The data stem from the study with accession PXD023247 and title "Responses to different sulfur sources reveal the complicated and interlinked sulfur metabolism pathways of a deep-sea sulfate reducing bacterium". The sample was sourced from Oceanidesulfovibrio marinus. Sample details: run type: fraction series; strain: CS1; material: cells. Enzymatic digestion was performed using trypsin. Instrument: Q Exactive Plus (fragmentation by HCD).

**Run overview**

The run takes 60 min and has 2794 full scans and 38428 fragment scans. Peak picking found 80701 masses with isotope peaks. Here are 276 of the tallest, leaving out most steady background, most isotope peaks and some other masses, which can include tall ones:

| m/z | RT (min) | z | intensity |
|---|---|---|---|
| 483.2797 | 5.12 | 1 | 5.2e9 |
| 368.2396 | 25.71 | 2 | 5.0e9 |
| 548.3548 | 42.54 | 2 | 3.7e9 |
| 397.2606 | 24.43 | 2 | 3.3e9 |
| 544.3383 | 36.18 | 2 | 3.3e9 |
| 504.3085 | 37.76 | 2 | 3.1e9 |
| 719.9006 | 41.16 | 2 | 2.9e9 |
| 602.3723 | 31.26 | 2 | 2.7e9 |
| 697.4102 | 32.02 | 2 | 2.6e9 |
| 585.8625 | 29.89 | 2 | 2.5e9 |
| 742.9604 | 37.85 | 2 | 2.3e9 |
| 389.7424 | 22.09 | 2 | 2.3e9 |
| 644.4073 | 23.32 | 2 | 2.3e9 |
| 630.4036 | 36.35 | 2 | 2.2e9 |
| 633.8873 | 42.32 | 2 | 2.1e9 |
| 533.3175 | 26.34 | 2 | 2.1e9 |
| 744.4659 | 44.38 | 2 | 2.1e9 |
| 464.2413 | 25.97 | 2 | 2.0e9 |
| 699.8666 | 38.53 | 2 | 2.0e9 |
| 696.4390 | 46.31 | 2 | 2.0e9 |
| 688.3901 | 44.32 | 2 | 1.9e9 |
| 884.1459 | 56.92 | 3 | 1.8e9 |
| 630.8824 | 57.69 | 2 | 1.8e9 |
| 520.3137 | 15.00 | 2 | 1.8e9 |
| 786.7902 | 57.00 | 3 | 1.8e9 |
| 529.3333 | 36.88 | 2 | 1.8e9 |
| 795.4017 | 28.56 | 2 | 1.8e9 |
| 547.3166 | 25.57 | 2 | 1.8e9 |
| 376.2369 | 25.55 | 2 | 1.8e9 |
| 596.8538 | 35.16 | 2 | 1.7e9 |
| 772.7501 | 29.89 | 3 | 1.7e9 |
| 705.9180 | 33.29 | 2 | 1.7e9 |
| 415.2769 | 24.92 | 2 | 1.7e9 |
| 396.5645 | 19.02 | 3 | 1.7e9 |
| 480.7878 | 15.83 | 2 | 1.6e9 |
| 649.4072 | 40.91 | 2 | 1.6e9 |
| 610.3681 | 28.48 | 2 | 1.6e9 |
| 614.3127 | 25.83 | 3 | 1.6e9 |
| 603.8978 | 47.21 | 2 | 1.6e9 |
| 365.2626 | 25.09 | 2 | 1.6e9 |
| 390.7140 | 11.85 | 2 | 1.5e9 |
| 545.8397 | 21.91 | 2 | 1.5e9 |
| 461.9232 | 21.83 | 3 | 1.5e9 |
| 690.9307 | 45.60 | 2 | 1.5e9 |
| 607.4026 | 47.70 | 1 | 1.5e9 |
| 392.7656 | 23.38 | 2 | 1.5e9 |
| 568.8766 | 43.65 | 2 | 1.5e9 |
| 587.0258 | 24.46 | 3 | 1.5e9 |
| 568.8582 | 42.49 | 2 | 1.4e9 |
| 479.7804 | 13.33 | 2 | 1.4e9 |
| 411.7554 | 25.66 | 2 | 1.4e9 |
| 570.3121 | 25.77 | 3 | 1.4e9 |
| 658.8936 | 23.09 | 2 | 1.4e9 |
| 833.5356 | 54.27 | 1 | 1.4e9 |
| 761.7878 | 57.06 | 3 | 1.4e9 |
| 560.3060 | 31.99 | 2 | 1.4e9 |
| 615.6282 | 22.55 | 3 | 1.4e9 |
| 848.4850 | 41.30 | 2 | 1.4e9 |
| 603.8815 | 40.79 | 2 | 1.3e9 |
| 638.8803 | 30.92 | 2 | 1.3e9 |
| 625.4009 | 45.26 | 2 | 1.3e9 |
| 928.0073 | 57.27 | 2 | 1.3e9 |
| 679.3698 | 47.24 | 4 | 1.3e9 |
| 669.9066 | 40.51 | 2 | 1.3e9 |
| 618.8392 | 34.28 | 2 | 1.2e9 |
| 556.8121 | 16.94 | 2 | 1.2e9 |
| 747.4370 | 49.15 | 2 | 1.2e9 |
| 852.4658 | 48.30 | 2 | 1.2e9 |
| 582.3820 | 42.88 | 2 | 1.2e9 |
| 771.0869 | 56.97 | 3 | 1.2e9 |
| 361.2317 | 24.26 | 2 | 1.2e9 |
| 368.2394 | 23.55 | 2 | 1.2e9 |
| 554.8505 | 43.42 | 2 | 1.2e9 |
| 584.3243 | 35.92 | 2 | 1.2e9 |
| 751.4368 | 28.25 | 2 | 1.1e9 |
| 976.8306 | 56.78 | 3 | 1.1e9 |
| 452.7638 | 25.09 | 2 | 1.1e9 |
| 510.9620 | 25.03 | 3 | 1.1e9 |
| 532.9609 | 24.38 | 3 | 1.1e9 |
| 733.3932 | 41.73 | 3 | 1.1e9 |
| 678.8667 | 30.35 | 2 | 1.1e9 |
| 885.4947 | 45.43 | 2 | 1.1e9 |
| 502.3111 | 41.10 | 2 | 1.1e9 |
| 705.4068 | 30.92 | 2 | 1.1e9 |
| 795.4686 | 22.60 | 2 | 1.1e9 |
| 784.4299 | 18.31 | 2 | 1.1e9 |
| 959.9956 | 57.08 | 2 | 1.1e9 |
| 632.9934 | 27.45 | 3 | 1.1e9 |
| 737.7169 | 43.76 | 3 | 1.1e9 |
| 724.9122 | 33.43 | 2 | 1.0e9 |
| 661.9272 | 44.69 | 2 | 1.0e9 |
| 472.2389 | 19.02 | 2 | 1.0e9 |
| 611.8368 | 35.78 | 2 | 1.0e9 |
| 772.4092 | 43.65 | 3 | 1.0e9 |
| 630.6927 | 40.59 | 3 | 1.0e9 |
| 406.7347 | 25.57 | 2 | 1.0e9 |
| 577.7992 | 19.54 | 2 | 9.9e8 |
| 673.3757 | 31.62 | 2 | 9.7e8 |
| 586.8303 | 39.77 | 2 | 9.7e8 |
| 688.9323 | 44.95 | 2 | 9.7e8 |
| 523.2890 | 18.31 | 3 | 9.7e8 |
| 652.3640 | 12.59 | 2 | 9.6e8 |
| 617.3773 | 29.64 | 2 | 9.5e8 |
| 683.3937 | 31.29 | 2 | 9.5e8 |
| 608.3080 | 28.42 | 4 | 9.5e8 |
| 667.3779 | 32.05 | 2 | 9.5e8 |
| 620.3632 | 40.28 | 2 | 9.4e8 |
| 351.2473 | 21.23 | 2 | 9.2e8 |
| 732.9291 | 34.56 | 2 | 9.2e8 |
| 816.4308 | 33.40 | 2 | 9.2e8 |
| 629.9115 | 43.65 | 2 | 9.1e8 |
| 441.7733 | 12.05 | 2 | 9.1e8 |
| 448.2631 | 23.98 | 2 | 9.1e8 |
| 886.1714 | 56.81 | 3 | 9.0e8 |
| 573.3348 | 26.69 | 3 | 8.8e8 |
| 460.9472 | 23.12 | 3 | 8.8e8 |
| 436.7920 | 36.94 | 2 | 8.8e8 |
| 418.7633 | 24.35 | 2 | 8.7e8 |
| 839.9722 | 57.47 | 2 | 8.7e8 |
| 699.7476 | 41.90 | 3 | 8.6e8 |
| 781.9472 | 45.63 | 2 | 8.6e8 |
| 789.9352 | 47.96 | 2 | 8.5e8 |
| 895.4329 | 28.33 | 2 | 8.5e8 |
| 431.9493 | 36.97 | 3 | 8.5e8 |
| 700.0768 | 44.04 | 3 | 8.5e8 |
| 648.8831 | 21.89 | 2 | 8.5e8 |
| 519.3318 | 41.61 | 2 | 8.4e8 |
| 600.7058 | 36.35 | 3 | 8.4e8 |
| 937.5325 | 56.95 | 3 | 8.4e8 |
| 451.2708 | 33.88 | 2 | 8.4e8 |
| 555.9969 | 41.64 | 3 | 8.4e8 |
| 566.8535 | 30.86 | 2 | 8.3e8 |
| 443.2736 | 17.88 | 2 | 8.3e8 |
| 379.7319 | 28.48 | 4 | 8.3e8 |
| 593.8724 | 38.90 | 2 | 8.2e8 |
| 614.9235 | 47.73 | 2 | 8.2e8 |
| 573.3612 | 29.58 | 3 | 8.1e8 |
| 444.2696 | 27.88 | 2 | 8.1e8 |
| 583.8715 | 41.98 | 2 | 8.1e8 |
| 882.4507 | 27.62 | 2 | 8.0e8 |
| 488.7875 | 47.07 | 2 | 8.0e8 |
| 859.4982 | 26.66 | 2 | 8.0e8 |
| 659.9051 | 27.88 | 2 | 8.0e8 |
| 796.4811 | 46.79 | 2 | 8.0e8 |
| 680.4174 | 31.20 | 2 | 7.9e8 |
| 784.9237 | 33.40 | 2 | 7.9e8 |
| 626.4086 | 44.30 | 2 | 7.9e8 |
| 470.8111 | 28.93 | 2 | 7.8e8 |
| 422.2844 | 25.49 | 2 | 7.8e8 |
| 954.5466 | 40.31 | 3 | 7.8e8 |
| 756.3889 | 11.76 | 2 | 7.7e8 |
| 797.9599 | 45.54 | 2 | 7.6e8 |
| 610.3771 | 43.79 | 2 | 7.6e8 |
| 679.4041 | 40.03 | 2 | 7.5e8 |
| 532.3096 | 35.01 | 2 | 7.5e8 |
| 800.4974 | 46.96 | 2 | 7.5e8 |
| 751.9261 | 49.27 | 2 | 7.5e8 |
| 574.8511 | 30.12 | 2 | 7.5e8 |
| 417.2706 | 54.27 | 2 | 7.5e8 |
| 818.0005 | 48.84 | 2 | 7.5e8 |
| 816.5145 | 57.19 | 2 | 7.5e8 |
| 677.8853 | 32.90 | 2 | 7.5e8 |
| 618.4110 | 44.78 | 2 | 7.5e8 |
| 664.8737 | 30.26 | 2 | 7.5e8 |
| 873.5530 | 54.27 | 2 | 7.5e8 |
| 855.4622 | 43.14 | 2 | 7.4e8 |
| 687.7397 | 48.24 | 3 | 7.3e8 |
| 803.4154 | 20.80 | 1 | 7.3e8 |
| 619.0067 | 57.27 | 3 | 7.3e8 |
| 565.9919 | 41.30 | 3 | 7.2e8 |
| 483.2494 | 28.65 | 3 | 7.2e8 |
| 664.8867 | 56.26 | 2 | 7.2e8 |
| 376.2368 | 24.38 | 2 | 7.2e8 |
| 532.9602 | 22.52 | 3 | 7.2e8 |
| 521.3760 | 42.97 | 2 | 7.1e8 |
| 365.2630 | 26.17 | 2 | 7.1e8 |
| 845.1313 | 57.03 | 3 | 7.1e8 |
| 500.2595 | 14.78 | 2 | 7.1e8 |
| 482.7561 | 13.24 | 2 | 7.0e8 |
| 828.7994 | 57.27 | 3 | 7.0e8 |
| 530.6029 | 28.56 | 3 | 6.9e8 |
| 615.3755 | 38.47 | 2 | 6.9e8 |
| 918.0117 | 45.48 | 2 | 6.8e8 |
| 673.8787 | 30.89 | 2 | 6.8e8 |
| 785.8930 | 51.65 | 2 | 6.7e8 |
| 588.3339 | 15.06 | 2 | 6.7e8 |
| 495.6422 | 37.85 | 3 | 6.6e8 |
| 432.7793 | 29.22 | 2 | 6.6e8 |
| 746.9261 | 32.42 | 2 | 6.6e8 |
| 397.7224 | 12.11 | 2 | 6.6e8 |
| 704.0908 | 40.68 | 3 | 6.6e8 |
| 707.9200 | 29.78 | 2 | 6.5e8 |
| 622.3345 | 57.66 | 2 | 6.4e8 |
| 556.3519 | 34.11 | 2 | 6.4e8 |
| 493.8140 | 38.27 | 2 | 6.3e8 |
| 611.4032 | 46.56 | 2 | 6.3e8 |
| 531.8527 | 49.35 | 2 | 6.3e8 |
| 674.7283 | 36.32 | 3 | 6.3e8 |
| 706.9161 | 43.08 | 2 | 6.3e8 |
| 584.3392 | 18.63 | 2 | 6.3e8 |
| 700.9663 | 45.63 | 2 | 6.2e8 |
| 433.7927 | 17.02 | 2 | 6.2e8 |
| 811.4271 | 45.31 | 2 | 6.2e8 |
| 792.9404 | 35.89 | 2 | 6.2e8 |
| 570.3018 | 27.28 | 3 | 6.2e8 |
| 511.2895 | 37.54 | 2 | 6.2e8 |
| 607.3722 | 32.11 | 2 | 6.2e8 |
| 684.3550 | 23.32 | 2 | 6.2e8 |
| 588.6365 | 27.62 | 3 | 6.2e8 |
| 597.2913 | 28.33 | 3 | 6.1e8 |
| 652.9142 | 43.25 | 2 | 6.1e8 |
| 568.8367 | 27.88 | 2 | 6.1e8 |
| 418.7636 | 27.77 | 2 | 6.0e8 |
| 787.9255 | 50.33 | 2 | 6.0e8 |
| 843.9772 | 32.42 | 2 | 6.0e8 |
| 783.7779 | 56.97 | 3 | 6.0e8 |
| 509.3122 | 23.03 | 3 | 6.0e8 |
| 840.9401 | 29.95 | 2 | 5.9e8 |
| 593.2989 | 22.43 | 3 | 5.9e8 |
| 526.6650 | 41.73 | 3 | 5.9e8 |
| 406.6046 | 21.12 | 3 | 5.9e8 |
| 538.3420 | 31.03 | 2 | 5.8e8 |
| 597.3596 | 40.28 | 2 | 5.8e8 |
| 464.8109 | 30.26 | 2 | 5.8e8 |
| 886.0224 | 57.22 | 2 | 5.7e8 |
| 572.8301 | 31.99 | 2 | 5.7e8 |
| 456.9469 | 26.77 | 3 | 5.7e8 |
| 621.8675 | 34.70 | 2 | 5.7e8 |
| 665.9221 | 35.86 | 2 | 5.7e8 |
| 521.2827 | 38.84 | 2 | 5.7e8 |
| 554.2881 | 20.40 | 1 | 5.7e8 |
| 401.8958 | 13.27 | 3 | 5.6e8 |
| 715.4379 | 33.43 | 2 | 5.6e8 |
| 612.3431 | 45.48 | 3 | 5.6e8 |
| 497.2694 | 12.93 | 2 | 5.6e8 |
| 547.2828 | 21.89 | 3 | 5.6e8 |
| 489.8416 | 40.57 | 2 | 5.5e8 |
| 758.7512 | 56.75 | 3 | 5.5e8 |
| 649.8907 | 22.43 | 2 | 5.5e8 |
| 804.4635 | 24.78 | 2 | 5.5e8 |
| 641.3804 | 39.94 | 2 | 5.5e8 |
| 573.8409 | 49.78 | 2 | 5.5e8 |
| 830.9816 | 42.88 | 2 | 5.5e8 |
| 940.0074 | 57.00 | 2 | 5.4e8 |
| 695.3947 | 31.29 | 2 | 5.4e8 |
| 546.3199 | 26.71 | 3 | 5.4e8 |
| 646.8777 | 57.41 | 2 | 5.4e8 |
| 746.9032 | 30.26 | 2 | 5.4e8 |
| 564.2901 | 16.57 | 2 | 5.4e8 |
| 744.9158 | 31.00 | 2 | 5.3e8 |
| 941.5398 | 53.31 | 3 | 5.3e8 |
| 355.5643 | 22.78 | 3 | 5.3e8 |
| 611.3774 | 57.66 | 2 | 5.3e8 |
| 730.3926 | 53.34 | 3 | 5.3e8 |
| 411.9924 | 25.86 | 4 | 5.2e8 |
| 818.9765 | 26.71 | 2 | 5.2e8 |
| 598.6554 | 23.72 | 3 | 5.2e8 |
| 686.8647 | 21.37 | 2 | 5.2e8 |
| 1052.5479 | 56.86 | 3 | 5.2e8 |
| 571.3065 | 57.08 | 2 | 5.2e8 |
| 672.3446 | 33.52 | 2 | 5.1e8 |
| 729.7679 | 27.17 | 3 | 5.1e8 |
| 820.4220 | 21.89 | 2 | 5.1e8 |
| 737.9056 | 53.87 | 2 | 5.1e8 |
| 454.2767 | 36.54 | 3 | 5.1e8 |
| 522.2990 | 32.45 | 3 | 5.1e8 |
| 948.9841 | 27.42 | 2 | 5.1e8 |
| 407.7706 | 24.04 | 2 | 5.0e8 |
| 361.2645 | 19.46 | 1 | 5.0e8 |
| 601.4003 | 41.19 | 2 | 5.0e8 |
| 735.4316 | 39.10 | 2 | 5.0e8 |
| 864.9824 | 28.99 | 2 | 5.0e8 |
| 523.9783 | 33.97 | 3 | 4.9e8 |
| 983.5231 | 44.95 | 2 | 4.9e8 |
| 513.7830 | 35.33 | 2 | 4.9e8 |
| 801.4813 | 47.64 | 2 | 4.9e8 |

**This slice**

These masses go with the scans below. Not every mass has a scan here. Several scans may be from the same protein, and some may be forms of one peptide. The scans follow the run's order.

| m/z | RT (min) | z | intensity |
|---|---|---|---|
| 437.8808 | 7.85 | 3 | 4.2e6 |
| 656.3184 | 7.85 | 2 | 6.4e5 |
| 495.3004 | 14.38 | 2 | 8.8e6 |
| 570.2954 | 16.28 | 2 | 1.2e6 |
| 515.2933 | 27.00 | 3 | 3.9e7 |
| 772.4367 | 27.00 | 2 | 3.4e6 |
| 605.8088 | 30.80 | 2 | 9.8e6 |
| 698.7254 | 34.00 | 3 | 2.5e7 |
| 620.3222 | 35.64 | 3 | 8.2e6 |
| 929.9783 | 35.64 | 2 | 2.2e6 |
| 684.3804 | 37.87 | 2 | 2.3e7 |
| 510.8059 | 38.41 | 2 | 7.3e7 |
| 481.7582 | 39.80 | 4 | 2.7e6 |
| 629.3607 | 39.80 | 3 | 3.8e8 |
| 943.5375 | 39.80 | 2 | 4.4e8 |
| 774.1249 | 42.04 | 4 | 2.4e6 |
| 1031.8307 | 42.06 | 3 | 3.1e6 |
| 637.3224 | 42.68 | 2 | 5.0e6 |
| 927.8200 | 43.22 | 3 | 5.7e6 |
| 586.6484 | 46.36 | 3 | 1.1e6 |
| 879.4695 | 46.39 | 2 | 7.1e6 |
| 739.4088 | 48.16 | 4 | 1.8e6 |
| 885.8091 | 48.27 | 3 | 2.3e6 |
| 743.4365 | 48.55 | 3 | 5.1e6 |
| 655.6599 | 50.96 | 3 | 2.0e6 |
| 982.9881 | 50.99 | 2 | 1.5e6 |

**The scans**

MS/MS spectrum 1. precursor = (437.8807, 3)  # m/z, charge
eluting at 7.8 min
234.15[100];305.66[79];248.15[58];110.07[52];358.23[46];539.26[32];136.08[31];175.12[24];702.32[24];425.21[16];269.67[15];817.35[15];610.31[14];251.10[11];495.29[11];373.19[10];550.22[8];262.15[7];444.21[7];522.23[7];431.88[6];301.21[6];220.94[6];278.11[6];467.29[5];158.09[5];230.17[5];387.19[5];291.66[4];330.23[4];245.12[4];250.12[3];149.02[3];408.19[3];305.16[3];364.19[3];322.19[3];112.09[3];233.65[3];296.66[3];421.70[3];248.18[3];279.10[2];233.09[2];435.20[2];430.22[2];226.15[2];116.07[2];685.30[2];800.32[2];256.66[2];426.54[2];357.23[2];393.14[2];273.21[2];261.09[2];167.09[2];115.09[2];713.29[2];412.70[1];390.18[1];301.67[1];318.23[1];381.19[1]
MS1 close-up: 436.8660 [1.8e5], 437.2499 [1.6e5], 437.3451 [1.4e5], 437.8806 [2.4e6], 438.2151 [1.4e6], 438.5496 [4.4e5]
Call: [+229.1629]-AGHDYNYSR (very strong, 99%)
Explained peaks: 110.07 imm(H) | 112.09 imm(R-NH3) | 136.08 imm(Y) | 158.09 y1-NH3 | 175.12 y1 | 230.17 cleaved tag | 233.09 internal YS-H2O | 245.12 y2-NH3 | 248.15 b3(2+) | 250.12 internal YN-CO | 251.10 internal YS | 262.15 y2 | 273.21 a1 | 278.11 internal YN | 279.10 internal DY | 296.66 b4-H2O(2+) | 301.21 b1 | 305.66 b4(2+) | 330.23 a2 | 358.23 b2 | 387.19 b5(2+) | 393.14 internal DYN | 408.19 y3-NH3 | 425.21 y3 | 431.88 parent-H2O(3+) | 444.21 b6(2+) | 467.29 a3 | 495.29 b3 | 522.23 y4-NH3 | 539.26 y4 | 610.31 b4 | 685.30 y5-NH3 | 702.32 y5 | 800.32 y6-NH3 | 817.35 y6

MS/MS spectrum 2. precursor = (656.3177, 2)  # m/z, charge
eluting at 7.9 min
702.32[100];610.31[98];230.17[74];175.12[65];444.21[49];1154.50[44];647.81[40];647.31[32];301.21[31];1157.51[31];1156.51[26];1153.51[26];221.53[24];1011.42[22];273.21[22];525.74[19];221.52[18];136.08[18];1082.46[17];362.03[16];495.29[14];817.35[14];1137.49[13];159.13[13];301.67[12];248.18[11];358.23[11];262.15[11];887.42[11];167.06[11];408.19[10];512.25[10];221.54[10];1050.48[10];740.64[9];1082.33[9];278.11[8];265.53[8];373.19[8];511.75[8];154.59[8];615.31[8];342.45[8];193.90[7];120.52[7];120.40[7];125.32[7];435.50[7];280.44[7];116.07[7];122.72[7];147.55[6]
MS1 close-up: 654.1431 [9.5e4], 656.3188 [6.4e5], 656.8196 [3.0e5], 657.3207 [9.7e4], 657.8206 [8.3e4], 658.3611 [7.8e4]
The same neutral mass as scan 1, in a different charge state and at about the same time. Recurring here: scan 1's b2, b3, b4, b6(2+), y1, y2, y5 and y6.
Call: [+229.1629]-AGHDYNYSR (very strong, 99%)
Explained peaks: 136.08 imm(Y) | 175.12 y1 | 230.17 cleaved tag | 262.15 y2 | 273.21 a1 | 278.11 internal YN | 301.21 b1 | 358.23 b2 | 408.19 y3-NH3 | 444.21 b6(2+) | 495.29 b3 | 525.74 b7(2+) | 610.31 b4 | 647.31 parent-H2O(2+) | 647.81 parent-NH3(2+) | 702.32 y5 | 817.35 y6 | 887.42 b6 | 1011.42 y8 | 1050.48 b7

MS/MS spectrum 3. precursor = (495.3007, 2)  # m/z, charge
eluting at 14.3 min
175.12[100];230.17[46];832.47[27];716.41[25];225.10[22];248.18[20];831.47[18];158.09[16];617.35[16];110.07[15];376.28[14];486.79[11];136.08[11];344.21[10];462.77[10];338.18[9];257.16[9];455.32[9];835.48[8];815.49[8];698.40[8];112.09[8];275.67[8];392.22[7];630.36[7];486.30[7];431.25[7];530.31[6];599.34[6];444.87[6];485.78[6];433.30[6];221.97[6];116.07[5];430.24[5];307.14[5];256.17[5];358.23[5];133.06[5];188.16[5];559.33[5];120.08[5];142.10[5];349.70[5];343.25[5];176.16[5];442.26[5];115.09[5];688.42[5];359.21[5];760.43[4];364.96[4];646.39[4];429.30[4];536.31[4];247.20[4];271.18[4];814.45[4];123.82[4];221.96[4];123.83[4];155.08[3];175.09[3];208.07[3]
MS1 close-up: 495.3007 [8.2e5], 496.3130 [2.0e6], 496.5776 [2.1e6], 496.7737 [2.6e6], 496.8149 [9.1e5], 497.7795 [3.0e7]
Call: [+229.1629]-NSVSVVR (very strong, 98%)
Explained peaks: 112.09 imm(R-NH3) | 158.09 y1-NH3 | 175.12 y1 | 230.17 cleaved tag | 257.16 y2-NH3 | 271.18 y5-H2O(2+) | 344.21 b1 | 431.25 b2 | 486.30 parent-H2O(2+) | 486.79 parent-NH3(2+) | 530.31 b3 | 599.34 b4-H2O | 617.35 b4 | 646.39 y6 | 688.42 a5 | 698.40 b5-H2O | 716.41 b5 | 815.49 b6

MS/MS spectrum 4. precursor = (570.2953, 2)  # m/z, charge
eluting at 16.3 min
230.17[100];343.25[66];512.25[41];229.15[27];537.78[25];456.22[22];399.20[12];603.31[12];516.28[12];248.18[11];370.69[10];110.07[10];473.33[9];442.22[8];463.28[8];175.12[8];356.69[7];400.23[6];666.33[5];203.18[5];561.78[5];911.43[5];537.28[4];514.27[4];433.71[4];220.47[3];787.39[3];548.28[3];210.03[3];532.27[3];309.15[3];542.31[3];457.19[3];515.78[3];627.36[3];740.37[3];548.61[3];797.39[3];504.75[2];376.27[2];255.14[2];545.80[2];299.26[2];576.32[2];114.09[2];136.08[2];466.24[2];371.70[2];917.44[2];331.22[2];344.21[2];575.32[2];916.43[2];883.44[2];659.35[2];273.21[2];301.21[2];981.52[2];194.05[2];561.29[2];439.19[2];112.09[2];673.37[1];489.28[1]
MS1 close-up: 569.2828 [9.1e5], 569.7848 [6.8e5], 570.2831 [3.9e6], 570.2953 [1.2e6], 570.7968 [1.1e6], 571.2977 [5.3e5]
Call: [+229.1629]-AC[+57.0215]AAHGNPL (very strong, 99%)
Explained peaks: 110.07 imm(H) | 114.09 y1-H2O | 229.15 y2 | 230.17 cleaved tag | 273.21 a1 | 301.21 b1 | 370.69 b5(2+) | 399.20 b6(2+) | 456.22 b7(2+) | 504.75 b8(2+) | 532.27 b3 | 537.28 y5 | 561.29 parent-H2O(2+) | 561.78 parent-NH3(2+) | 575.32 a4 | 603.31 b4 | 740.37 b5 | 797.39 b6 | 883.44 a7 | 911.43 b7

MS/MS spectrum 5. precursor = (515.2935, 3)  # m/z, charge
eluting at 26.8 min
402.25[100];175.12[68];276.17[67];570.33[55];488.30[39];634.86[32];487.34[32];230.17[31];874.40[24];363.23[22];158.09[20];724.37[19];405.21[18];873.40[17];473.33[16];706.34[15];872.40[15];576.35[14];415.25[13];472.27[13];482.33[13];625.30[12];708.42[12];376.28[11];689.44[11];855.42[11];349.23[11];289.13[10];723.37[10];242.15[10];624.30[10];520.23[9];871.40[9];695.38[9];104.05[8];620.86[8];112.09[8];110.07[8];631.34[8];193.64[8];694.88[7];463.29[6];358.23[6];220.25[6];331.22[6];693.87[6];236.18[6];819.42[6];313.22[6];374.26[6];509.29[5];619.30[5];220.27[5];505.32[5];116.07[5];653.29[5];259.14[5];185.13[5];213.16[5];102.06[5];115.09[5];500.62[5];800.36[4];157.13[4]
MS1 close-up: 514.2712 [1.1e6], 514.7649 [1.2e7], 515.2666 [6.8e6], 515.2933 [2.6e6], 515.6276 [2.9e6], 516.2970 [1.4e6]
Call: [+229.1629]-RIPEISVDETR (very strong, 99%)
Explained peaks: 102.06 imm(E) | 112.09 imm(R-NH3) | 158.09 y1-NH3 | 175.12 y1 | 193.64 b1(2+) | 230.17 cleaved tag | 259.14 y2-NH3 | 276.17 y2 | 363.23 b4(2+) | 405.21 y3 | 463.29 b6(2+) | 482.33 b2-NH3 | 509.29 parent-H2O(3+) | 520.23 y4 | 570.33 b8(2+) | 619.30 y5 | 634.86 b9(2+) | 706.34 y6 | 708.42 b4-NH3 | 819.42 y7

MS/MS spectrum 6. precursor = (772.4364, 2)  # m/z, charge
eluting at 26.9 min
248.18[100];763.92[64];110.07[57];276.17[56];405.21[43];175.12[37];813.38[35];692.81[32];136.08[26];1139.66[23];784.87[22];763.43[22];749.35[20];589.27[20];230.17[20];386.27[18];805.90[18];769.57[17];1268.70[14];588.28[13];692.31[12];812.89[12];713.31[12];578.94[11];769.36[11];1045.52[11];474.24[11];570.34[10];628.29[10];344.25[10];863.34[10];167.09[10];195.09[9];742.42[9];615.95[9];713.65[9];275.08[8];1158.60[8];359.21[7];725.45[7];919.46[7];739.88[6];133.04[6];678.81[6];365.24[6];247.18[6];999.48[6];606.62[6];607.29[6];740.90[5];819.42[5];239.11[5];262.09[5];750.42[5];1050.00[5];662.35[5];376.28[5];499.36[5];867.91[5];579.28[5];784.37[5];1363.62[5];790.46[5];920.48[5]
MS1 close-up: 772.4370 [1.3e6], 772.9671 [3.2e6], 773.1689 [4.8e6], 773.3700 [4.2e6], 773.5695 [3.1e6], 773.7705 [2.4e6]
Same neutral mass as scan 5, in a different charge state and at about the same time. Shared peaks include that scan's b8(2+), y1, y2, y3 and y7.
Call: [+229.1629]-RIPEISVDETR (very strong, 99%)
Explained peaks: 175.12 y1 | 230.17 cleaved tag | 276.17 y2 | 386.27 b1 | 405.21 y3 | 499.36 b2 | 570.34 b8(2+) | 725.45 b4 | 763.43 parent-H2O(2+) | 763.92 parent-NH3(2+) | 819.42 y7 | 1045.52 y9 | 1139.66 b8 | 1158.60 y10 | 1268.70 b9

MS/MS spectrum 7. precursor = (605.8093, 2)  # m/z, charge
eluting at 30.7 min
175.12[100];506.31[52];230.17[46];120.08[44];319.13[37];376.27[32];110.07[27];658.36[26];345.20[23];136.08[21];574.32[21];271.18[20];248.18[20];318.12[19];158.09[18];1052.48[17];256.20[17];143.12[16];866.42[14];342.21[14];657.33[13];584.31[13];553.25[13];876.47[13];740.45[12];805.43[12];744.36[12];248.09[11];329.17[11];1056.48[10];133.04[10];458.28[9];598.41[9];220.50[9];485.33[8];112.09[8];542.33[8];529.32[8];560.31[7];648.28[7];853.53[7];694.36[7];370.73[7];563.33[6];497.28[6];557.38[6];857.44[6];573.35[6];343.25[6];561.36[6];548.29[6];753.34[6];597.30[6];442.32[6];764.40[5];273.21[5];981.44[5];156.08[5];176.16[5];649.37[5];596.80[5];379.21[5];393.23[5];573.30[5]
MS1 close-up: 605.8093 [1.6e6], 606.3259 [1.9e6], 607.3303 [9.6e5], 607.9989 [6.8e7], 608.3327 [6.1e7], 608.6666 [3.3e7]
Call: [+229.1629]-DLAEFAC[+57.0215]R (very strong, 99%)
Explained peaks: 112.09 imm(R-NH3) | 120.08 imm(F) | 133.04 imm(C(cam)) | 158.09 y1-NH3 | 175.12 y1 | 230.17 cleaved tag | 318.12 y2-NH3 | 345.20 b1 | 458.28 b2 | 529.32 b3 | 553.25 y4 | 596.80 parent-H2O(2+) | 597.30 parent-H2O(2+) M+1 | 658.36 b4 | 753.34 y6 | 805.43 b5 | 866.42 y7 | 876.47 b6

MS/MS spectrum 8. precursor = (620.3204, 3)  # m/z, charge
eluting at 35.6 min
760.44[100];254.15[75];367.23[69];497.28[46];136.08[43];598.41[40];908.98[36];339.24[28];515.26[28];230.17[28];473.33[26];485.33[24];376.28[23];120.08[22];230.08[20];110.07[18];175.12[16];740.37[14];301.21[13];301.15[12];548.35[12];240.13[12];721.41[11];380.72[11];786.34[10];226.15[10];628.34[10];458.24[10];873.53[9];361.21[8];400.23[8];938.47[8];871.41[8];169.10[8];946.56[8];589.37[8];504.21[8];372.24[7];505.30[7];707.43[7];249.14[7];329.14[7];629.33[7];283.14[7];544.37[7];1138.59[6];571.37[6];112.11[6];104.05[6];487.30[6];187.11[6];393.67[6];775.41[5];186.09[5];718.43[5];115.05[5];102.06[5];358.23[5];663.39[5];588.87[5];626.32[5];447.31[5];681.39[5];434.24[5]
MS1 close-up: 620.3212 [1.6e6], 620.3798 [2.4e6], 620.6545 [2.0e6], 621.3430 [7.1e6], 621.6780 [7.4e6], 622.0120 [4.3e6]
Call: GGDVVGVHTVYFLGPGER (very strong, 99%)
Explained peaks: 102.06 imm(E) | 110.07 imm(H) | 115.05 b2 | 120.08 imm(F) | 136.08 imm(Y) | 175.12 y1 | 230.08 b3 | 301.15 a4 | 329.14 b4 | 458.24 y4 | 515.26 y5 | 628.34 y6 | 629.33 y11-H2O(2+) | 775.41 y7 | 938.47 y8 | 1138.59 y10

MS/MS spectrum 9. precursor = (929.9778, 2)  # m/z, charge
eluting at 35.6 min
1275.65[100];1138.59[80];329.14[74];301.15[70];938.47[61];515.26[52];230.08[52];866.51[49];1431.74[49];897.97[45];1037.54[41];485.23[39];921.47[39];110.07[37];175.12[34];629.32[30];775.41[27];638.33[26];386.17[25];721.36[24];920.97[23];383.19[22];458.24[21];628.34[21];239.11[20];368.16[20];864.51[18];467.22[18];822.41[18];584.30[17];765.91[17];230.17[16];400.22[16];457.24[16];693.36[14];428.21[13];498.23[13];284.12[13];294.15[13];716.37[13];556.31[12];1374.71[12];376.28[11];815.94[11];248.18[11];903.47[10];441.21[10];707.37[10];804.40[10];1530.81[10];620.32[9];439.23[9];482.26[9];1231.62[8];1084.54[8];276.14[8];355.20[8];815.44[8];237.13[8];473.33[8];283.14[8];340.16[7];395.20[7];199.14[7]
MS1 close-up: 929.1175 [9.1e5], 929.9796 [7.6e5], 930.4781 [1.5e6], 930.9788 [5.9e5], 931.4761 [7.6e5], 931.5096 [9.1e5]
The same neutral mass as scan 8, in a different charge state and at about the same time. The peaks in common include that scan's b4, y1, y4, y5, y6, y7, y8 and y10.
Call: GGDVVGVHTVYFLGPGER (very strong, 99%)
Explained peaks: 110.07 imm(H) | 175.12 y1 | 199.14 internal VV | 230.08 b3 | 237.13 internal VH | 239.11 internal HT | 284.12 internal PGE | 294.15 internal GVH | 301.15 a4 | 329.14 b4 | 395.20 internal GVHT | 400.22 a5 | 428.21 b5 | 441.21 y4-NH3 | 457.24 a6 | 458.24 y4 | 467.22 b6-H2O | 485.23 b6 | 498.23 y5-NH3 | 515.26 y5 | 556.31 a7 | 584.30 b7 | 628.34 y6 | 629.32 y11-H2O(2+) | 638.33 y11(2+) | 693.36 a8 | 707.37 y13-H2O(2+) | 716.37 y13(2+) | 721.36 b8 | 765.91 y14(2+) | 775.41 y7 | 804.40 b9-H2O | 815.44 y15(2+) | 815.94 y15(2+) M+1 | 822.41 b9 | 903.47 b10-H2O | 920.97 parent-H2O(2+) | 921.47 b10 | 938.47 y8 | 1037.54 y9 | 1084.54 b11 | 1138.59 y10 | 1231.62 b12 | 1275.65 y11 | 1374.71 y12 | 1431.74 y13 | 1530.81 y14

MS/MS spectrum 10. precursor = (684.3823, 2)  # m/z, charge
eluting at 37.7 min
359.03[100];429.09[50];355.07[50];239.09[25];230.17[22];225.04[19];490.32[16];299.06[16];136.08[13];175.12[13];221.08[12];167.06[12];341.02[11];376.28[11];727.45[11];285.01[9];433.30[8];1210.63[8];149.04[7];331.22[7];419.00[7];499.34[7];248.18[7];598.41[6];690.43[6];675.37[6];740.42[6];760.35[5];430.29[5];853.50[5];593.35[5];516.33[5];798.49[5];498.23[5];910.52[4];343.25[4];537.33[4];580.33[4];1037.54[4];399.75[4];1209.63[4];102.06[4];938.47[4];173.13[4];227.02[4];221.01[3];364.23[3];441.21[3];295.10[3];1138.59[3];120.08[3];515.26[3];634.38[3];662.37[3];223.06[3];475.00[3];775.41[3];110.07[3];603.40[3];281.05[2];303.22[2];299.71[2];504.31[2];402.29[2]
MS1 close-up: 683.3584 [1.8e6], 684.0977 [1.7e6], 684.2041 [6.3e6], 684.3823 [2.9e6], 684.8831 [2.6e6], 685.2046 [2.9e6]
Compared with scan 8, the neutral mass is about 491.19 Da lighter. The peaks in common include scan 8's y1, y5, y7 and y8.
Call: [+229.1629]-TVYFLGPGER (strong, 90%)
Explained peaks: 102.06 imm(E) | 120.08 imm(F) | 136.08 imm(Y) | 175.12 y1 | 230.17 cleaved tag | 303.22 a1 | 331.22 b1 | 402.29 a2 | 430.29 b2 | 441.21 y4-NH3 | 498.23 y5-NH3 | 515.26 y5 | 593.35 b3 | 675.37 parent-H2O(2+) | 740.42 b4 | 775.41 y7 | 853.50 b5 | 910.52 b6 | 938.47 y8 | 1037.54 y9

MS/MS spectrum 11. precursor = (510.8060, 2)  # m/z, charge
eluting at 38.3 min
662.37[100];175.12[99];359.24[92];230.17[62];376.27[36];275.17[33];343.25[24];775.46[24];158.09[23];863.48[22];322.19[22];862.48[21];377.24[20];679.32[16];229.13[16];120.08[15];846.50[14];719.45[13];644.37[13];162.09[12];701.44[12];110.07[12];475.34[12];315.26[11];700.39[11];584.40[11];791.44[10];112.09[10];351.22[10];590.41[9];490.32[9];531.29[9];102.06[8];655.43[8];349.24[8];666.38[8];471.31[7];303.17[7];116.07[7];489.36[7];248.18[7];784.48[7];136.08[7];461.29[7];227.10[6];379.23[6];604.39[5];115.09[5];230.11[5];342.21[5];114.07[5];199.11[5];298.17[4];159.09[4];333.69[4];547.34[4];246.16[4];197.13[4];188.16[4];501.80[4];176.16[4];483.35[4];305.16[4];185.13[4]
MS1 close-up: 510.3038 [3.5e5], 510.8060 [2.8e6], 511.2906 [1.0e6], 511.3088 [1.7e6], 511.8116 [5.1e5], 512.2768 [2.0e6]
Call: [+229.1629]-FLGDLAR (very strong, 98%)
Explained peaks: 112.09 imm(R-NH3) | 120.08 imm(F) | 158.09 y1-NH3 | 175.12 y1 | 185.13 internal LA | 229.13 y2-NH3 | 230.17 cleaved tag | 246.16 y2 | 342.21 y3-NH3 | 349.24 a1 | 359.24 y3 | 377.24 b1 | 490.32 b2 | 501.80 parent-H2O(2+) | 531.29 y5 | 547.34 b3 | 644.37 y6 | 662.37 b4 | 775.46 b5 | 846.50 b6

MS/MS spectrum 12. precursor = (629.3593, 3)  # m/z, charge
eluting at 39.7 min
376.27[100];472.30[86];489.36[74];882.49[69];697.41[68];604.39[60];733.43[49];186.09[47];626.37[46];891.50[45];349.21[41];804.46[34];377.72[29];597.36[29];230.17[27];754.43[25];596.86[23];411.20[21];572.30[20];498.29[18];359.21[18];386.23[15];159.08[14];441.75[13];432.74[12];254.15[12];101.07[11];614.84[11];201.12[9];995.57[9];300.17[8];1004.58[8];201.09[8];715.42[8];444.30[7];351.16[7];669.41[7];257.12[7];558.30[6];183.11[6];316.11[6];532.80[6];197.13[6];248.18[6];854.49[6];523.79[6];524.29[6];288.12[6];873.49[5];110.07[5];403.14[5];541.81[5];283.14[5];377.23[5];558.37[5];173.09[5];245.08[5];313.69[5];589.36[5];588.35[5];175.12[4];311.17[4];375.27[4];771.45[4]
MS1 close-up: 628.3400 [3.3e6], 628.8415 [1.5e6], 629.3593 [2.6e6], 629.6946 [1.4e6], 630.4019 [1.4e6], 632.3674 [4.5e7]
Call: [+229.1629]-EIPGAGQLSAEDLK[+229.1629] (very strong, 99%)
Explained peaks: 101.07 imm(Q) | 159.08 internal SA | 173.09 internal AE-CO | 183.11 internal LS-H2O | 186.09 internal GQ | 201.09 internal AE | 201.12 internal LS | 230.17 cleaved tag | 245.08 internal ED | 257.12 internal AGQ | 283.14 internal PGAG | 288.12 internal SAE | 316.11 internal AED | 359.21 b1 | 376.27 y1 | 403.14 internal SAED | 411.20 internal PGAGQ | 444.30 a2 | 472.30 b2 | 489.36 y2 | 604.39 y3 | 626.37 b4 | 669.41 a5 | 697.41 b5 | 715.42 y4-H2O | 733.43 y4 | 754.43 b6 | 804.46 y5 | 854.49 a7 | 873.49 y6-H2O | 882.49 b7 | 891.50 y6 | 995.57 b8 | 1004.58 y7

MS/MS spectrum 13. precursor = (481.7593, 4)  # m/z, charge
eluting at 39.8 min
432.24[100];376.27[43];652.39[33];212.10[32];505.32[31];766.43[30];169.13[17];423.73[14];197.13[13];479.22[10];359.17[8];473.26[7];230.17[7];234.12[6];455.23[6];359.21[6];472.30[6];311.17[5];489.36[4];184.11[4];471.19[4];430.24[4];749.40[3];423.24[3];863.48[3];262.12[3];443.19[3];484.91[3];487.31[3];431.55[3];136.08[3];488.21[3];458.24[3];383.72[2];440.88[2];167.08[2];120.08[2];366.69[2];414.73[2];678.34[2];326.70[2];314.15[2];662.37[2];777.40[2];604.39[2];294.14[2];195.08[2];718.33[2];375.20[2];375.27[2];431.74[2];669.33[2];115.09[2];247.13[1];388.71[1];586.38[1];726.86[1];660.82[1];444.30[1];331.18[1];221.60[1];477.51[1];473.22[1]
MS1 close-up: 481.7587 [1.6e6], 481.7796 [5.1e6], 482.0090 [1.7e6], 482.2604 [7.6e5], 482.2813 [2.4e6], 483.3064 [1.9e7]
Call: [+229.1629]-EIPGAGQLSAEDLK[+229.1629] + a calcium ion in place of two protons (+37.947 Da) (site open) (weak, 40%) or something unlisted (weak, 60%)
Explained peaks: 230.17 cleaved tag | 359.21 b1 | 376.27 y1 | 444.30 a2 | 472.30 b2 | 489.36 y2 | 586.38 y3-H2O | 604.39 y3 | 669.33 y11-H2O(2+) | 678.34 y11(2+) | 726.86 y12(2+)

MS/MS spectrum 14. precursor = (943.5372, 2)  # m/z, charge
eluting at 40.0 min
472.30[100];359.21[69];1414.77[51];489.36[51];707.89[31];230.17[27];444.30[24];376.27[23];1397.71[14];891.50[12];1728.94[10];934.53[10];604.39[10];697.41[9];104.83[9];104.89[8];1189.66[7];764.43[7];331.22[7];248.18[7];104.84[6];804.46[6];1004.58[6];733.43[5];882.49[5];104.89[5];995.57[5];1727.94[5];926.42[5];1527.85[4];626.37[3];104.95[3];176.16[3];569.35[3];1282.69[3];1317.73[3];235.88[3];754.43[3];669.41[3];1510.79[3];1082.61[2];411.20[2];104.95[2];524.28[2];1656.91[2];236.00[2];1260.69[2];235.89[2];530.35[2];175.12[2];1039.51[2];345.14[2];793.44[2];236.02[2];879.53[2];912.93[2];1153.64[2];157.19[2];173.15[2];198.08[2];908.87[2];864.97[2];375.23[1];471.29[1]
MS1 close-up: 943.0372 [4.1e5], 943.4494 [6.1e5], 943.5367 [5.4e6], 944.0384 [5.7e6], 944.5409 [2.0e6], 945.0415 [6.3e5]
The same neutral mass as scan 12, in a different charge state and at about the same time. Recurring here: scan 12's b8, y1, y2, y3, y4, y5, y6 and y7.
Call: [+229.1629]-EIPGAGQLSAEDLK[+229.1629] (very strong, 99%)
Explained peaks: 230.17 cleaved tag | 331.22 a1 | 359.21 b1 | 376.27 y1 | 411.20 internal PGAGQ | 444.30 a2 | 472.30 b2 | 489.36 y2 | 524.28 internal PGAGQL | 569.35 b3 | 604.39 y3 | 626.37 b4 | 669.41 a5 | 697.41 b5 | 707.89 y12(2+) | 733.43 y4 | 754.43 b6 | 764.43 y13(2+) | 804.46 y5 | 882.49 b7 | 891.50 y6 | 934.53 parent-H2O(2+) | 995.57 b8 | 1004.58 y7 | 1082.61 b9 | 1153.64 b10 | 1189.66 y9 | 1260.69 y10 | 1282.69 b11 | 1317.73 y11 | 1397.71 b12 | 1414.77 y12 | 1510.79 b13 | 1527.85 y13

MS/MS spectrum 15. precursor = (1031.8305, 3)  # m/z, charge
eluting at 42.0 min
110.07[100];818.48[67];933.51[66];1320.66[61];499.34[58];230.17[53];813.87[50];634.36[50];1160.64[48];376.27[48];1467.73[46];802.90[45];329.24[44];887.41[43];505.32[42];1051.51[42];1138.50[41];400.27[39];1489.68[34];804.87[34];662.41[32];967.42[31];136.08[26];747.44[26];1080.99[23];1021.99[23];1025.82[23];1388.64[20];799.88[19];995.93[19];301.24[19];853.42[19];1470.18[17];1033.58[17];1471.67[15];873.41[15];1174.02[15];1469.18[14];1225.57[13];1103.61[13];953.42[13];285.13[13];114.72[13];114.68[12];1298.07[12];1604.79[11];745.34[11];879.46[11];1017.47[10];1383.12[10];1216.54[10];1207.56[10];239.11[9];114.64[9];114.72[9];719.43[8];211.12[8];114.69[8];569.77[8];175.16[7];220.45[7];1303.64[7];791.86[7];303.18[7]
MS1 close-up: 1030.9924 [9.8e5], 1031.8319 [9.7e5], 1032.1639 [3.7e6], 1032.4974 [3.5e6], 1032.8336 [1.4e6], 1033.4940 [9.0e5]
Call: [+229.1629]-VAVYGC[+57.0215]GDSSYTHFC[+57.0215]GAVDAIEEK[+229.1629] (very strong, 99%)
Explained peaks: 110.07 imm(H) | 136.08 imm(Y) | 211.12 internal TH-CO | 230.17 cleaved tag | 239.11 internal TH | 285.13 internal HF | 301.24 a1 | 329.24 b1 | 376.27 y1 | 400.27 b2 | 499.34 b3 | 505.32 y2 | 634.36 y3 | 662.41 b4 | 719.43 b5 | 747.44 y4 | 802.90 y12(2+) | 804.87 b13-H2O(2+) | 813.87 b13(2+) | 818.48 y5 | 853.42 y13(2+) | 879.46 b6 | 887.41 b14(2+) | 933.51 y6 | 967.42 b15(2+) | 995.93 b16(2+) | 1021.99 y16(2+) | 1025.82 parent-H2O(3+) | 1051.51 b8 | 1080.99 b18(2+) | 1103.61 y8 | 1138.50 b19(2+) | 1160.64 y9 | 1174.02 b20(2+) | 1207.56 b10-H2O | 1216.54 y20(2+) | 1225.57 b10 | 1298.07 y21(2+) | 1303.64 y10-NH3 | 1320.66 y10 | 1383.12 y23(2+) | 1388.64 b11 | 1467.73 y11 | 1471.67 b12-H2O | 1489.68 b12 | 1604.79 y12

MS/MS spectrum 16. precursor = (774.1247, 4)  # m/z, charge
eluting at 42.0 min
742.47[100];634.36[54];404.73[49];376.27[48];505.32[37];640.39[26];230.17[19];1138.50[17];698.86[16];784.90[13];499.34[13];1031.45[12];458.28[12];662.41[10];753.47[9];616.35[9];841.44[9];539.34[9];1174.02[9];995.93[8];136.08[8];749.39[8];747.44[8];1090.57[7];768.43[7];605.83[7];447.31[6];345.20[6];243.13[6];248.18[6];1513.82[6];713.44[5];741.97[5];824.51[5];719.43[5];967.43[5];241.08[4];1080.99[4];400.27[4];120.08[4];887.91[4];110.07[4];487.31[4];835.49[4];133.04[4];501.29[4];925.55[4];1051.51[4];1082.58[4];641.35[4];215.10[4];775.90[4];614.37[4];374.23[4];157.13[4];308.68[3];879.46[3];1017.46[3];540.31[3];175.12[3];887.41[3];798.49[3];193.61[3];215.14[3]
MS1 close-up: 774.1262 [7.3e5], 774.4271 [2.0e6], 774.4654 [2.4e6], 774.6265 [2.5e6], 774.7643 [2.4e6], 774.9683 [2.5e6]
Same neutral mass as scan 15, in a different charge state and at about the same time. Recurring here: scan 15's b16(2+), b18(2+), b19(2+), b20(2+), y1, y2, y3 and y4.
Call: [+229.1629]-VAVYGC[+57.0215]GDSSYTHFC[+57.0215]GAVDAIEEK[+229.1629] (very strong, 99%)
Explained peaks: 110.07 imm(H) | 120.08 imm(F) | 133.04 imm(C(cam)) | 136.08 imm(Y) | 215.10 internal VD | 215.14 internal IE-CO | 230.17 cleaved tag | 243.13 internal IE | 308.68 y3-H2O(2+) | 374.23 y4(2+) | 376.27 y1 | 400.27 b2 | 487.31 y2-H2O | 499.34 b3 | 505.32 y2 | 616.35 y3-H2O | 634.36 y3 | 662.41 b4 | 719.43 b5 | 747.44 y4 | 879.46 b6 | 887.41 b14(2+) | 887.91 b14(2+) M+1 | 967.43 b15(2+) | 995.93 b16(2+) | 1031.45 b17(2+) | 1051.51 b8 | 1080.99 b18(2+) | 1138.50 b19(2+) | 1174.02 b20(2+)
Apparently also in the isolation window: [+229.1629]-AAELVAM[+15.9949]AVAK[+229.1629] (2+, m/z 774.47): 447.31 y2 | 501.29 b3 | 614.37 b4 | 713.44 b5 | 835.49 y6

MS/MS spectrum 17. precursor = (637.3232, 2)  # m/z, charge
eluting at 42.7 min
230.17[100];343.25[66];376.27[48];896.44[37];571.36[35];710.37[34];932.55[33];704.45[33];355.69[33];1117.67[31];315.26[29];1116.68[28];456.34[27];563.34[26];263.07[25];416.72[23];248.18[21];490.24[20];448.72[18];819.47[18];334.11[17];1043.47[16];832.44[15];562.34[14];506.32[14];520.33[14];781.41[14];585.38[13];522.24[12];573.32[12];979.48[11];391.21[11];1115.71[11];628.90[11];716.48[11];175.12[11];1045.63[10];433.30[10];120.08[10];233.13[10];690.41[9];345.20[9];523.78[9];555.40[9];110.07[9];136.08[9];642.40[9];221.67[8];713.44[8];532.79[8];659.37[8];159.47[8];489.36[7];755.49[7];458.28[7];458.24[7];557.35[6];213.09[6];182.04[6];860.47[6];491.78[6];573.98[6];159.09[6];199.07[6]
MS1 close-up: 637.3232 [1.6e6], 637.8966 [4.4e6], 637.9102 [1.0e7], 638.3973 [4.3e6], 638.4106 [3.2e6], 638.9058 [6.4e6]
Call: [+229.1629]-LYGM[+15.9949]ADM[+15.9949]LV (very strong, 99%)
Explained peaks: 136.08 imm(Y) | 230.17 cleaved tag | 315.26 a1 | 334.11 internal M[+15.9949]AD | 343.25 b1 | 506.32 b2 | 563.34 b3 | 710.37 b4 | 781.41 b5 | 832.44 b6-CH4SO | 896.44 b6 | 979.48 b7-CH4SO | 1043.47 b7
Apparently also in the isolation window: [+229.1629]-IIDALSGK[+229.1629] (2+, m/z 637.91): 376.27 y1 | 433.30 y2 | 456.34 b2 | 520.33 y3 | 571.36 b3 | 642.40 b4 | 704.45 y5 | 755.49 b5

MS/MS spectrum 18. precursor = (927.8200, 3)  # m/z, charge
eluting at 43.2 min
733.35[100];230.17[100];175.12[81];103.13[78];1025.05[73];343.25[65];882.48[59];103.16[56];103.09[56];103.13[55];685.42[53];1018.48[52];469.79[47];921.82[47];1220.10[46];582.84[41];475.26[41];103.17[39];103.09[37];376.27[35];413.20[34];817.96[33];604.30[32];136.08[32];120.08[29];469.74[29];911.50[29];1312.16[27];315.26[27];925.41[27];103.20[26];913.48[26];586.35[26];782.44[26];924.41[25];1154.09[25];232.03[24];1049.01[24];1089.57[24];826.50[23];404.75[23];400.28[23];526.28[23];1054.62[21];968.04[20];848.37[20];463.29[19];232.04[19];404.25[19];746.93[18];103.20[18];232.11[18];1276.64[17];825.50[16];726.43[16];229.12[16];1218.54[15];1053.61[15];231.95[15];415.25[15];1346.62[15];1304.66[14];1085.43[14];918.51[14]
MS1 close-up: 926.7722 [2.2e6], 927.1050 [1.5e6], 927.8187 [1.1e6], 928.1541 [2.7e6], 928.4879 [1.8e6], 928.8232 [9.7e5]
Call: [+229.1629]-LGWVPRPELSAGAAEGLDEEQATR (very strong, 99%)
Explained peaks: 175.12 y1 | 229.12 internal LD | 230.17 cleaved tag | 315.26 a1 | 343.25 b1 | 400.28 b2 | 469.79 b6(2+) | 475.26 y4 | 582.84 b8(2+) | 586.35 b3 | 604.30 y5 | 685.42 b4 | 733.35 y6 | 746.93 b12(2+) | 782.44 b13(2+) | 817.96 b14(2+) | 848.37 y7 | 882.48 b15(2+) | 921.82 parent-H2O(3+) | 1018.48 y9 | 1025.05 b18(2+) | 1049.01 y20(2+) | 1089.57 b19(2+) | 1154.09 b20(2+) | 1220.10 y23(2+) | 1346.62 y13

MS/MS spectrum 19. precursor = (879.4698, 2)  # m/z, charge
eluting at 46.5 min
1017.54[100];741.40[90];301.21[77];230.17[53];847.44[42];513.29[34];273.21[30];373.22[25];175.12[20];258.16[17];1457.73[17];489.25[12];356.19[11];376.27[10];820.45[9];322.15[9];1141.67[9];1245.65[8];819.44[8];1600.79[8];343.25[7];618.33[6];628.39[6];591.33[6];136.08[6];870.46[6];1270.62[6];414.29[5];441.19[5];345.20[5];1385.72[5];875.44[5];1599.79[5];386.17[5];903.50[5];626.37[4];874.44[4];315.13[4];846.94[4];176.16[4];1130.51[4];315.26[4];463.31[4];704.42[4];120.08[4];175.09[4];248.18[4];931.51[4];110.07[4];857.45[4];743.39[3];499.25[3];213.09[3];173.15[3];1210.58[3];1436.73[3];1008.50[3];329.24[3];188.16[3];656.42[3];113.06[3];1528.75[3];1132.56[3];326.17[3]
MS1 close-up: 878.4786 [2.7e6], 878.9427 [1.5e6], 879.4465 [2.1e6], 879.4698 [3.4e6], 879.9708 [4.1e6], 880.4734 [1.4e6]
Call: [+229.1629]-APDLDPGTLFEPTR (strong, 90%)
Explained peaks: 120.08 imm(F) | 175.12 y1 | 213.09 internal PD | 230.17 cleaved tag | 258.16 y2-H2O | 273.21 a1 | 301.21 b1 | 326.17 internal PDL | 356.19 y3-NH3 | 373.22 y3 | 441.19 internal PDLD | 513.29 b3 | 626.37 b4 | 741.40 b5 | 820.45 b6-H2O | 870.46 parent-H2O(2+) | 1017.54 y9 | 1132.56 y10 | 1245.65 y11 | 1385.72 b11 | 1457.73 y13

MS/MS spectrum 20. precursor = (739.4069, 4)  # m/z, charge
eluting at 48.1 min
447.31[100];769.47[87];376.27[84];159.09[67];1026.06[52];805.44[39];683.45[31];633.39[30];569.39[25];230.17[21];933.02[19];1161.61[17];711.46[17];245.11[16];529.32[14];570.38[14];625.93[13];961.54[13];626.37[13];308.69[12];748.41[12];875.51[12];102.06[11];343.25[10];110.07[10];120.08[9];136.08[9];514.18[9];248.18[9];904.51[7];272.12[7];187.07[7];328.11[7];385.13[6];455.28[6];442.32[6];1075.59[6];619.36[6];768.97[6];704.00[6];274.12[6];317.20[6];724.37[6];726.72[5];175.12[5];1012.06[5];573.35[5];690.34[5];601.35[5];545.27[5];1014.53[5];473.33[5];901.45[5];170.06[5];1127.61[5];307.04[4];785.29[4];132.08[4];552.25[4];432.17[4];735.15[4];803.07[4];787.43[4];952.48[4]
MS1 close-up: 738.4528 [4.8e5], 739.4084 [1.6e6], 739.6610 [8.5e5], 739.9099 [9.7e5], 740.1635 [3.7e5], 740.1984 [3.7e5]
Call: [+229.1629]-IVGAPLK[+229.1629]IDGDPDDGEVGDWAK[+229.1629] (very strong, 99%)
Explained peaks: 102.06 imm(E) | 159.09 imm(W) | 187.07 internal GE | 230.17 cleaved tag | 272.12 internal VGD | 308.69 y3-NH3(2+) | 317.20 y3(2+) | 328.11 internal DPD | 343.25 b1 | 376.27 y1 | 385.13 internal DGDP | 442.32 b2 | 447.31 y2 | 514.18 internal PDDGE | 569.39 b7(2+) | 570.38 b4 | 625.93 b8(2+) | 633.39 y3 | 683.45 b9(2+) | 735.15 parent-NH3(4+) | 748.41 y4 | 769.47 b11(2+) | 787.43 y5-H2O | 805.44 y5 | 875.51 b13(2+) | 904.51 y6 | 933.02 b14(2+) | 961.54 b15(2+) | 1026.06 b16(2+) | 1075.59 b17(2+) | 1161.61 b19(2+)

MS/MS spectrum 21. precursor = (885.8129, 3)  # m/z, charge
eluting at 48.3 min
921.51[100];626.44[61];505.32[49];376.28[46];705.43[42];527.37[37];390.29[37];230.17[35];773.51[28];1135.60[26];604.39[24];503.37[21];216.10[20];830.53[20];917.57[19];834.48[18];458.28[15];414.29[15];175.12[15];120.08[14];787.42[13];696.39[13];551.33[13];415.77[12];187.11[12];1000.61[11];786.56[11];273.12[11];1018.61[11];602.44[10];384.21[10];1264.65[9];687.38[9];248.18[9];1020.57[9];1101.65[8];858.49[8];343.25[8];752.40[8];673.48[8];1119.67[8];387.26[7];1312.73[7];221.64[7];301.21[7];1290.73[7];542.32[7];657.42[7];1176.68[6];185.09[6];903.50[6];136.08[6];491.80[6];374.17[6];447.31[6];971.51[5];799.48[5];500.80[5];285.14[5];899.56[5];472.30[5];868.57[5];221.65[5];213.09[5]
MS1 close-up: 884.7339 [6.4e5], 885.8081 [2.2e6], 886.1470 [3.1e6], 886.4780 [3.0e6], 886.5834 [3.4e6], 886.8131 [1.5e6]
Call: [+229.1629]-ALIVFGSTTGNTEN[+0.9840]VSETVEK[+229.1629] (very strong, 98%)
Explained peaks: 120.08 imm(F) | 187.11 internal VS | 216.10 internal NT | 230.17 cleaved tag | 273.12 internal TGN | 301.21 b1 | 374.17 internal TTGN | 376.28 y1 | 414.29 b2 | 505.32 y2 | 527.37 b3 | 604.39 y3 | 626.44 b4 | 705.43 y4 | 773.51 b5 | 830.53 b6 | 834.48 y5 | 899.56 b7-H2O | 903.50 y6-H2O | 917.57 b7 | 921.51 y6 | 1000.61 b8-H2O | 1018.61 b8 | 1020.57 y7 | 1101.65 b9-H2O | 1119.67 b9 | 1135.60 y8 | 1176.68 b10 | 1264.65 y9 | 1290.73 b11

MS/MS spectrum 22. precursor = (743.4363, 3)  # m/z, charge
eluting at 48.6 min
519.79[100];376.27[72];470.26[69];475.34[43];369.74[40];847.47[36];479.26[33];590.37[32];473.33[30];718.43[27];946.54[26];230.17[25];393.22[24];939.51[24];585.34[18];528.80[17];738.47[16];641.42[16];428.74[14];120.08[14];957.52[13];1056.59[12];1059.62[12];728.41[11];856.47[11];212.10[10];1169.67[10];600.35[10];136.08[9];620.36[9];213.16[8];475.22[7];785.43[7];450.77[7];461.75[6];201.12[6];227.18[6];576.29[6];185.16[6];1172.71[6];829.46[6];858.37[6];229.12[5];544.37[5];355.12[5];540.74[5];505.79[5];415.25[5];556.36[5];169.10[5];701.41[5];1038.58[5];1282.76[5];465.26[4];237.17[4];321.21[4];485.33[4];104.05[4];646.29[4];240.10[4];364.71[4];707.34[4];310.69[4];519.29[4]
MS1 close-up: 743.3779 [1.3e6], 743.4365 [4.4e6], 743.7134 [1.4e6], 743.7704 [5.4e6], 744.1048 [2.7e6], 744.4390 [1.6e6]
Call: [+229.1629]-AIADQGATVLLVEQDVK[+229.1629] (very strong, 99%)
Explained peaks: 230.17 cleaved tag | 376.27 y1 | 465.26 y6-NH3(2+) | 470.26 internal LVEQ | 475.34 y2 | 485.33 b3 | 590.37 y3 | 600.35 b4 | 718.43 y4 | 728.41 b5 | 785.43 b6 | 829.46 y5-H2O | 847.47 y5 | 856.47 b7 | 939.51 b8-H2O | 946.54 y6 | 957.52 b8 | 1038.58 b9-H2O | 1056.59 b9 | 1059.62 y7 | 1169.67 b10 | 1172.71 y8 | 1282.76 b11

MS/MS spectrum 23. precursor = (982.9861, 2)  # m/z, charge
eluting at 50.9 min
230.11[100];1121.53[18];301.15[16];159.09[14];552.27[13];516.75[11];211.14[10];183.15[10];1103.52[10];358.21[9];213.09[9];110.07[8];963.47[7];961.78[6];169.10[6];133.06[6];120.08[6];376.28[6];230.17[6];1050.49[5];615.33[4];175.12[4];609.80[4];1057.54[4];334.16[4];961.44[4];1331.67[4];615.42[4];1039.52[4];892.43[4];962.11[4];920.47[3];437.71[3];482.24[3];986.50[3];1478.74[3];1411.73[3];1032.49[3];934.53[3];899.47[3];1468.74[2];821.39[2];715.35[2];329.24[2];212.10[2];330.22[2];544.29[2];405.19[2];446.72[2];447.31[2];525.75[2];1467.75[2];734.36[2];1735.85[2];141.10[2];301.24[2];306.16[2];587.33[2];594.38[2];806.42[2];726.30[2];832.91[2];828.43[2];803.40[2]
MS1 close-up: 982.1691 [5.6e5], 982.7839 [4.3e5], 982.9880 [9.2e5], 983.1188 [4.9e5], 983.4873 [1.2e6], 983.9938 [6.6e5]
Call: [+229.1629]-VM[+15.9949]EESAASAPIFWAPN (very strong, 99%)
Explained peaks: 120.08 imm(F) | 133.06 y1 | 141.10 internal AP-CO | 159.09 imm(W) | 169.10 internal AP | 183.15 internal PI-CO | 211.14 internal PI | 212.10 y2-H2O | 213.09 y2-NH3 | 230.11 y2 | 230.17 cleaved tag | 301.15 y3 | 301.24 a1 | 306.16 internal FW-CO | 329.24 b1 | 334.16 internal FW | 358.21 internal PIF | 405.19 internal FWA | 544.29 internal PIFW | 615.33 internal PIFWA | 734.36 b4 | 821.39 b5 | 828.43 b6-CH4SO | 892.43 b6 | 899.47 b7-CH4SO | 963.47 b7 | 986.50 b8-CH4SO | 1032.49 b8-H2O | 1050.49 b8 | 1057.54 b9-CH4SO | 1103.52 b9-H2O | 1121.53 b9 | 1331.67 b11 | 1478.74 b12 | 1735.85 b14

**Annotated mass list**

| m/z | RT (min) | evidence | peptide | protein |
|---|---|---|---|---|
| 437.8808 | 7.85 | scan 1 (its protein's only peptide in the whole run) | [+229.1629]-AGHDYNYSR | nadB (rests on one peptide) |
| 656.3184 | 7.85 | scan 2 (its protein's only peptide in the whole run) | [+229.1629]-AGHDYNYSR | nadB (rests on one peptide) |
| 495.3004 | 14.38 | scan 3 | [+229.1629]-NSVSVVR | DUF4242 domain-containing protein (A0A6P1ZKZ9) |
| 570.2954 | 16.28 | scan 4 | [+229.1629]-AC[+57.0215]AAHGNPL | dapB |
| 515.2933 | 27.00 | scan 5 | [+229.1629]-RIPEISVDETR | DUF2336 domain-containing protein (A0ABX6NDM9) |
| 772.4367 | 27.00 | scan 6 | [+229.1629]-RIPEISVDETR | DUF2336 domain-containing protein (A0ABX6NDM9) |
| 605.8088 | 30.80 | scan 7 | [+229.1629]-DLAEFAC[+57.0215]R | asnB |
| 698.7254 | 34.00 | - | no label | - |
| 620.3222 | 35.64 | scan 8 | GGDVVGVHTVYFLGPGER | dapB |
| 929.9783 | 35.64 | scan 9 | GGDVVGVHTVYFLGPGER | dapB |
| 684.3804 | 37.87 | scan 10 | [+229.1629]-TVYFLGPGER | dapB |
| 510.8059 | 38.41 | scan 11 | [+229.1629]-FLGDLAR | DUF2336 domain-containing protein (A0ABX6NDM9) |
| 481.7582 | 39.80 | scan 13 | [+229.1629]-EIPGAGQLSAEDLK[+229.1629] and a calcium ion in place of two protons (+37.947 Da), position not fixed by the fragments (only a guess) | DUF4242 domain-containing protein (A0A6P1ZKZ9), if the peptide is right |
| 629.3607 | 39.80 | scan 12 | [+229.1629]-EIPGAGQLSAEDLK[+229.1629] | DUF4242 domain-containing protein (A0A6P1ZKZ9) |
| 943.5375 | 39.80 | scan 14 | [+229.1629]-EIPGAGQLSAEDLK[+229.1629] | DUF4242 domain-containing protein (A0A6P1ZKZ9) |
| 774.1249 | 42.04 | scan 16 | [+229.1629]-VAVYGC[+57.0215]GDSSYTHFC[+57.0215]GAVDAIEEK[+229.1629] | Flavodoxin (A0A6P1ZH82) |
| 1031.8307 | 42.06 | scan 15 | [+229.1629]-VAVYGC[+57.0215]GDSSYTHFC[+57.0215]GAVDAIEEK[+229.1629] | Flavodoxin (A0A6P1ZH82) |
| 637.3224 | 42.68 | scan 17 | [+229.1629]-LYGM[+15.9949]ADM[+15.9949]LV | dapB |
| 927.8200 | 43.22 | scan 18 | [+229.1629]-LGWVPRPELSAGAAEGLDEEQATR | DUF2336 domain-containing protein (A0ABX6NDM9) |
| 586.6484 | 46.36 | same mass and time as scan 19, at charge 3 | [+229.1629]-APDLDPGTLFEPTR | asnB |
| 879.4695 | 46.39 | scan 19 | [+229.1629]-APDLDPGTLFEPTR | asnB |
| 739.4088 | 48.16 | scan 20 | [+229.1629]-IVGAPLK[+229.1629]IDGDPDDGEVGDWAK[+229.1629] | Flavodoxin (A0A6P1ZH82) |
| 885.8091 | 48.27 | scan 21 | [+229.1629]-ALIVFGSTTGNTEN[+0.9840]VSETVEK[+229.1629] | Flavodoxin (A0A6P1ZH82) |
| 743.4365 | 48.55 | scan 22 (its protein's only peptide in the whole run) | [+229.1629]-AIADQGATVLLVEQDVK[+229.1629] | livF (rests on one peptide) |
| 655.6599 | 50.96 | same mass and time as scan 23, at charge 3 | [+229.1629]-VM[+15.9949]EESAASAPIFWAPN | dapB |
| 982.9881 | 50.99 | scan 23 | [+229.1629]-VM[+15.9949]EESAASAPIFWAPN | dapB |

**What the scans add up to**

- Scans 3, 12 and 14: 2 peptides of DUF4242 domain-containing protein (DQK91_01480, A0A6P1ZKZ9). These scans cover residues 9-22 and 75-81 of its 90 residues. Scan 13 may belong here too.
- Scans 4, 8, 9, 10, 17 and 23: 5 peptides of 4-hydroxy-tetrahydrodipicolinate reductase (dapB, A0ABX6NEU1). These scans cover residues 81-89, 103-118, 203-220 and 252-260 of its 260 residues.
- Scans 5, 6, 11 and 18: 3 peptides of DUF2336 domain-containing protein (E8L03_01560, A0ABX6NDM9). These scans cover residues 122-145, 167-173 and 240-250 of its 297 residues.
- Scans 7 and 19: 2 peptides of asparagine synthase (glutamine-hydrolyzing) (asnB, A0ABX6NJ52). These scans cover residues 464-477 and 528-535 of its 643 residues.
- Scans 15, 16, 20 and 21: 3 peptides of Flavodoxin (DQK91_10335, A0A6P1ZH82). These scans cover residues 4-24, 88-111 and 119-140 of its 147 residues.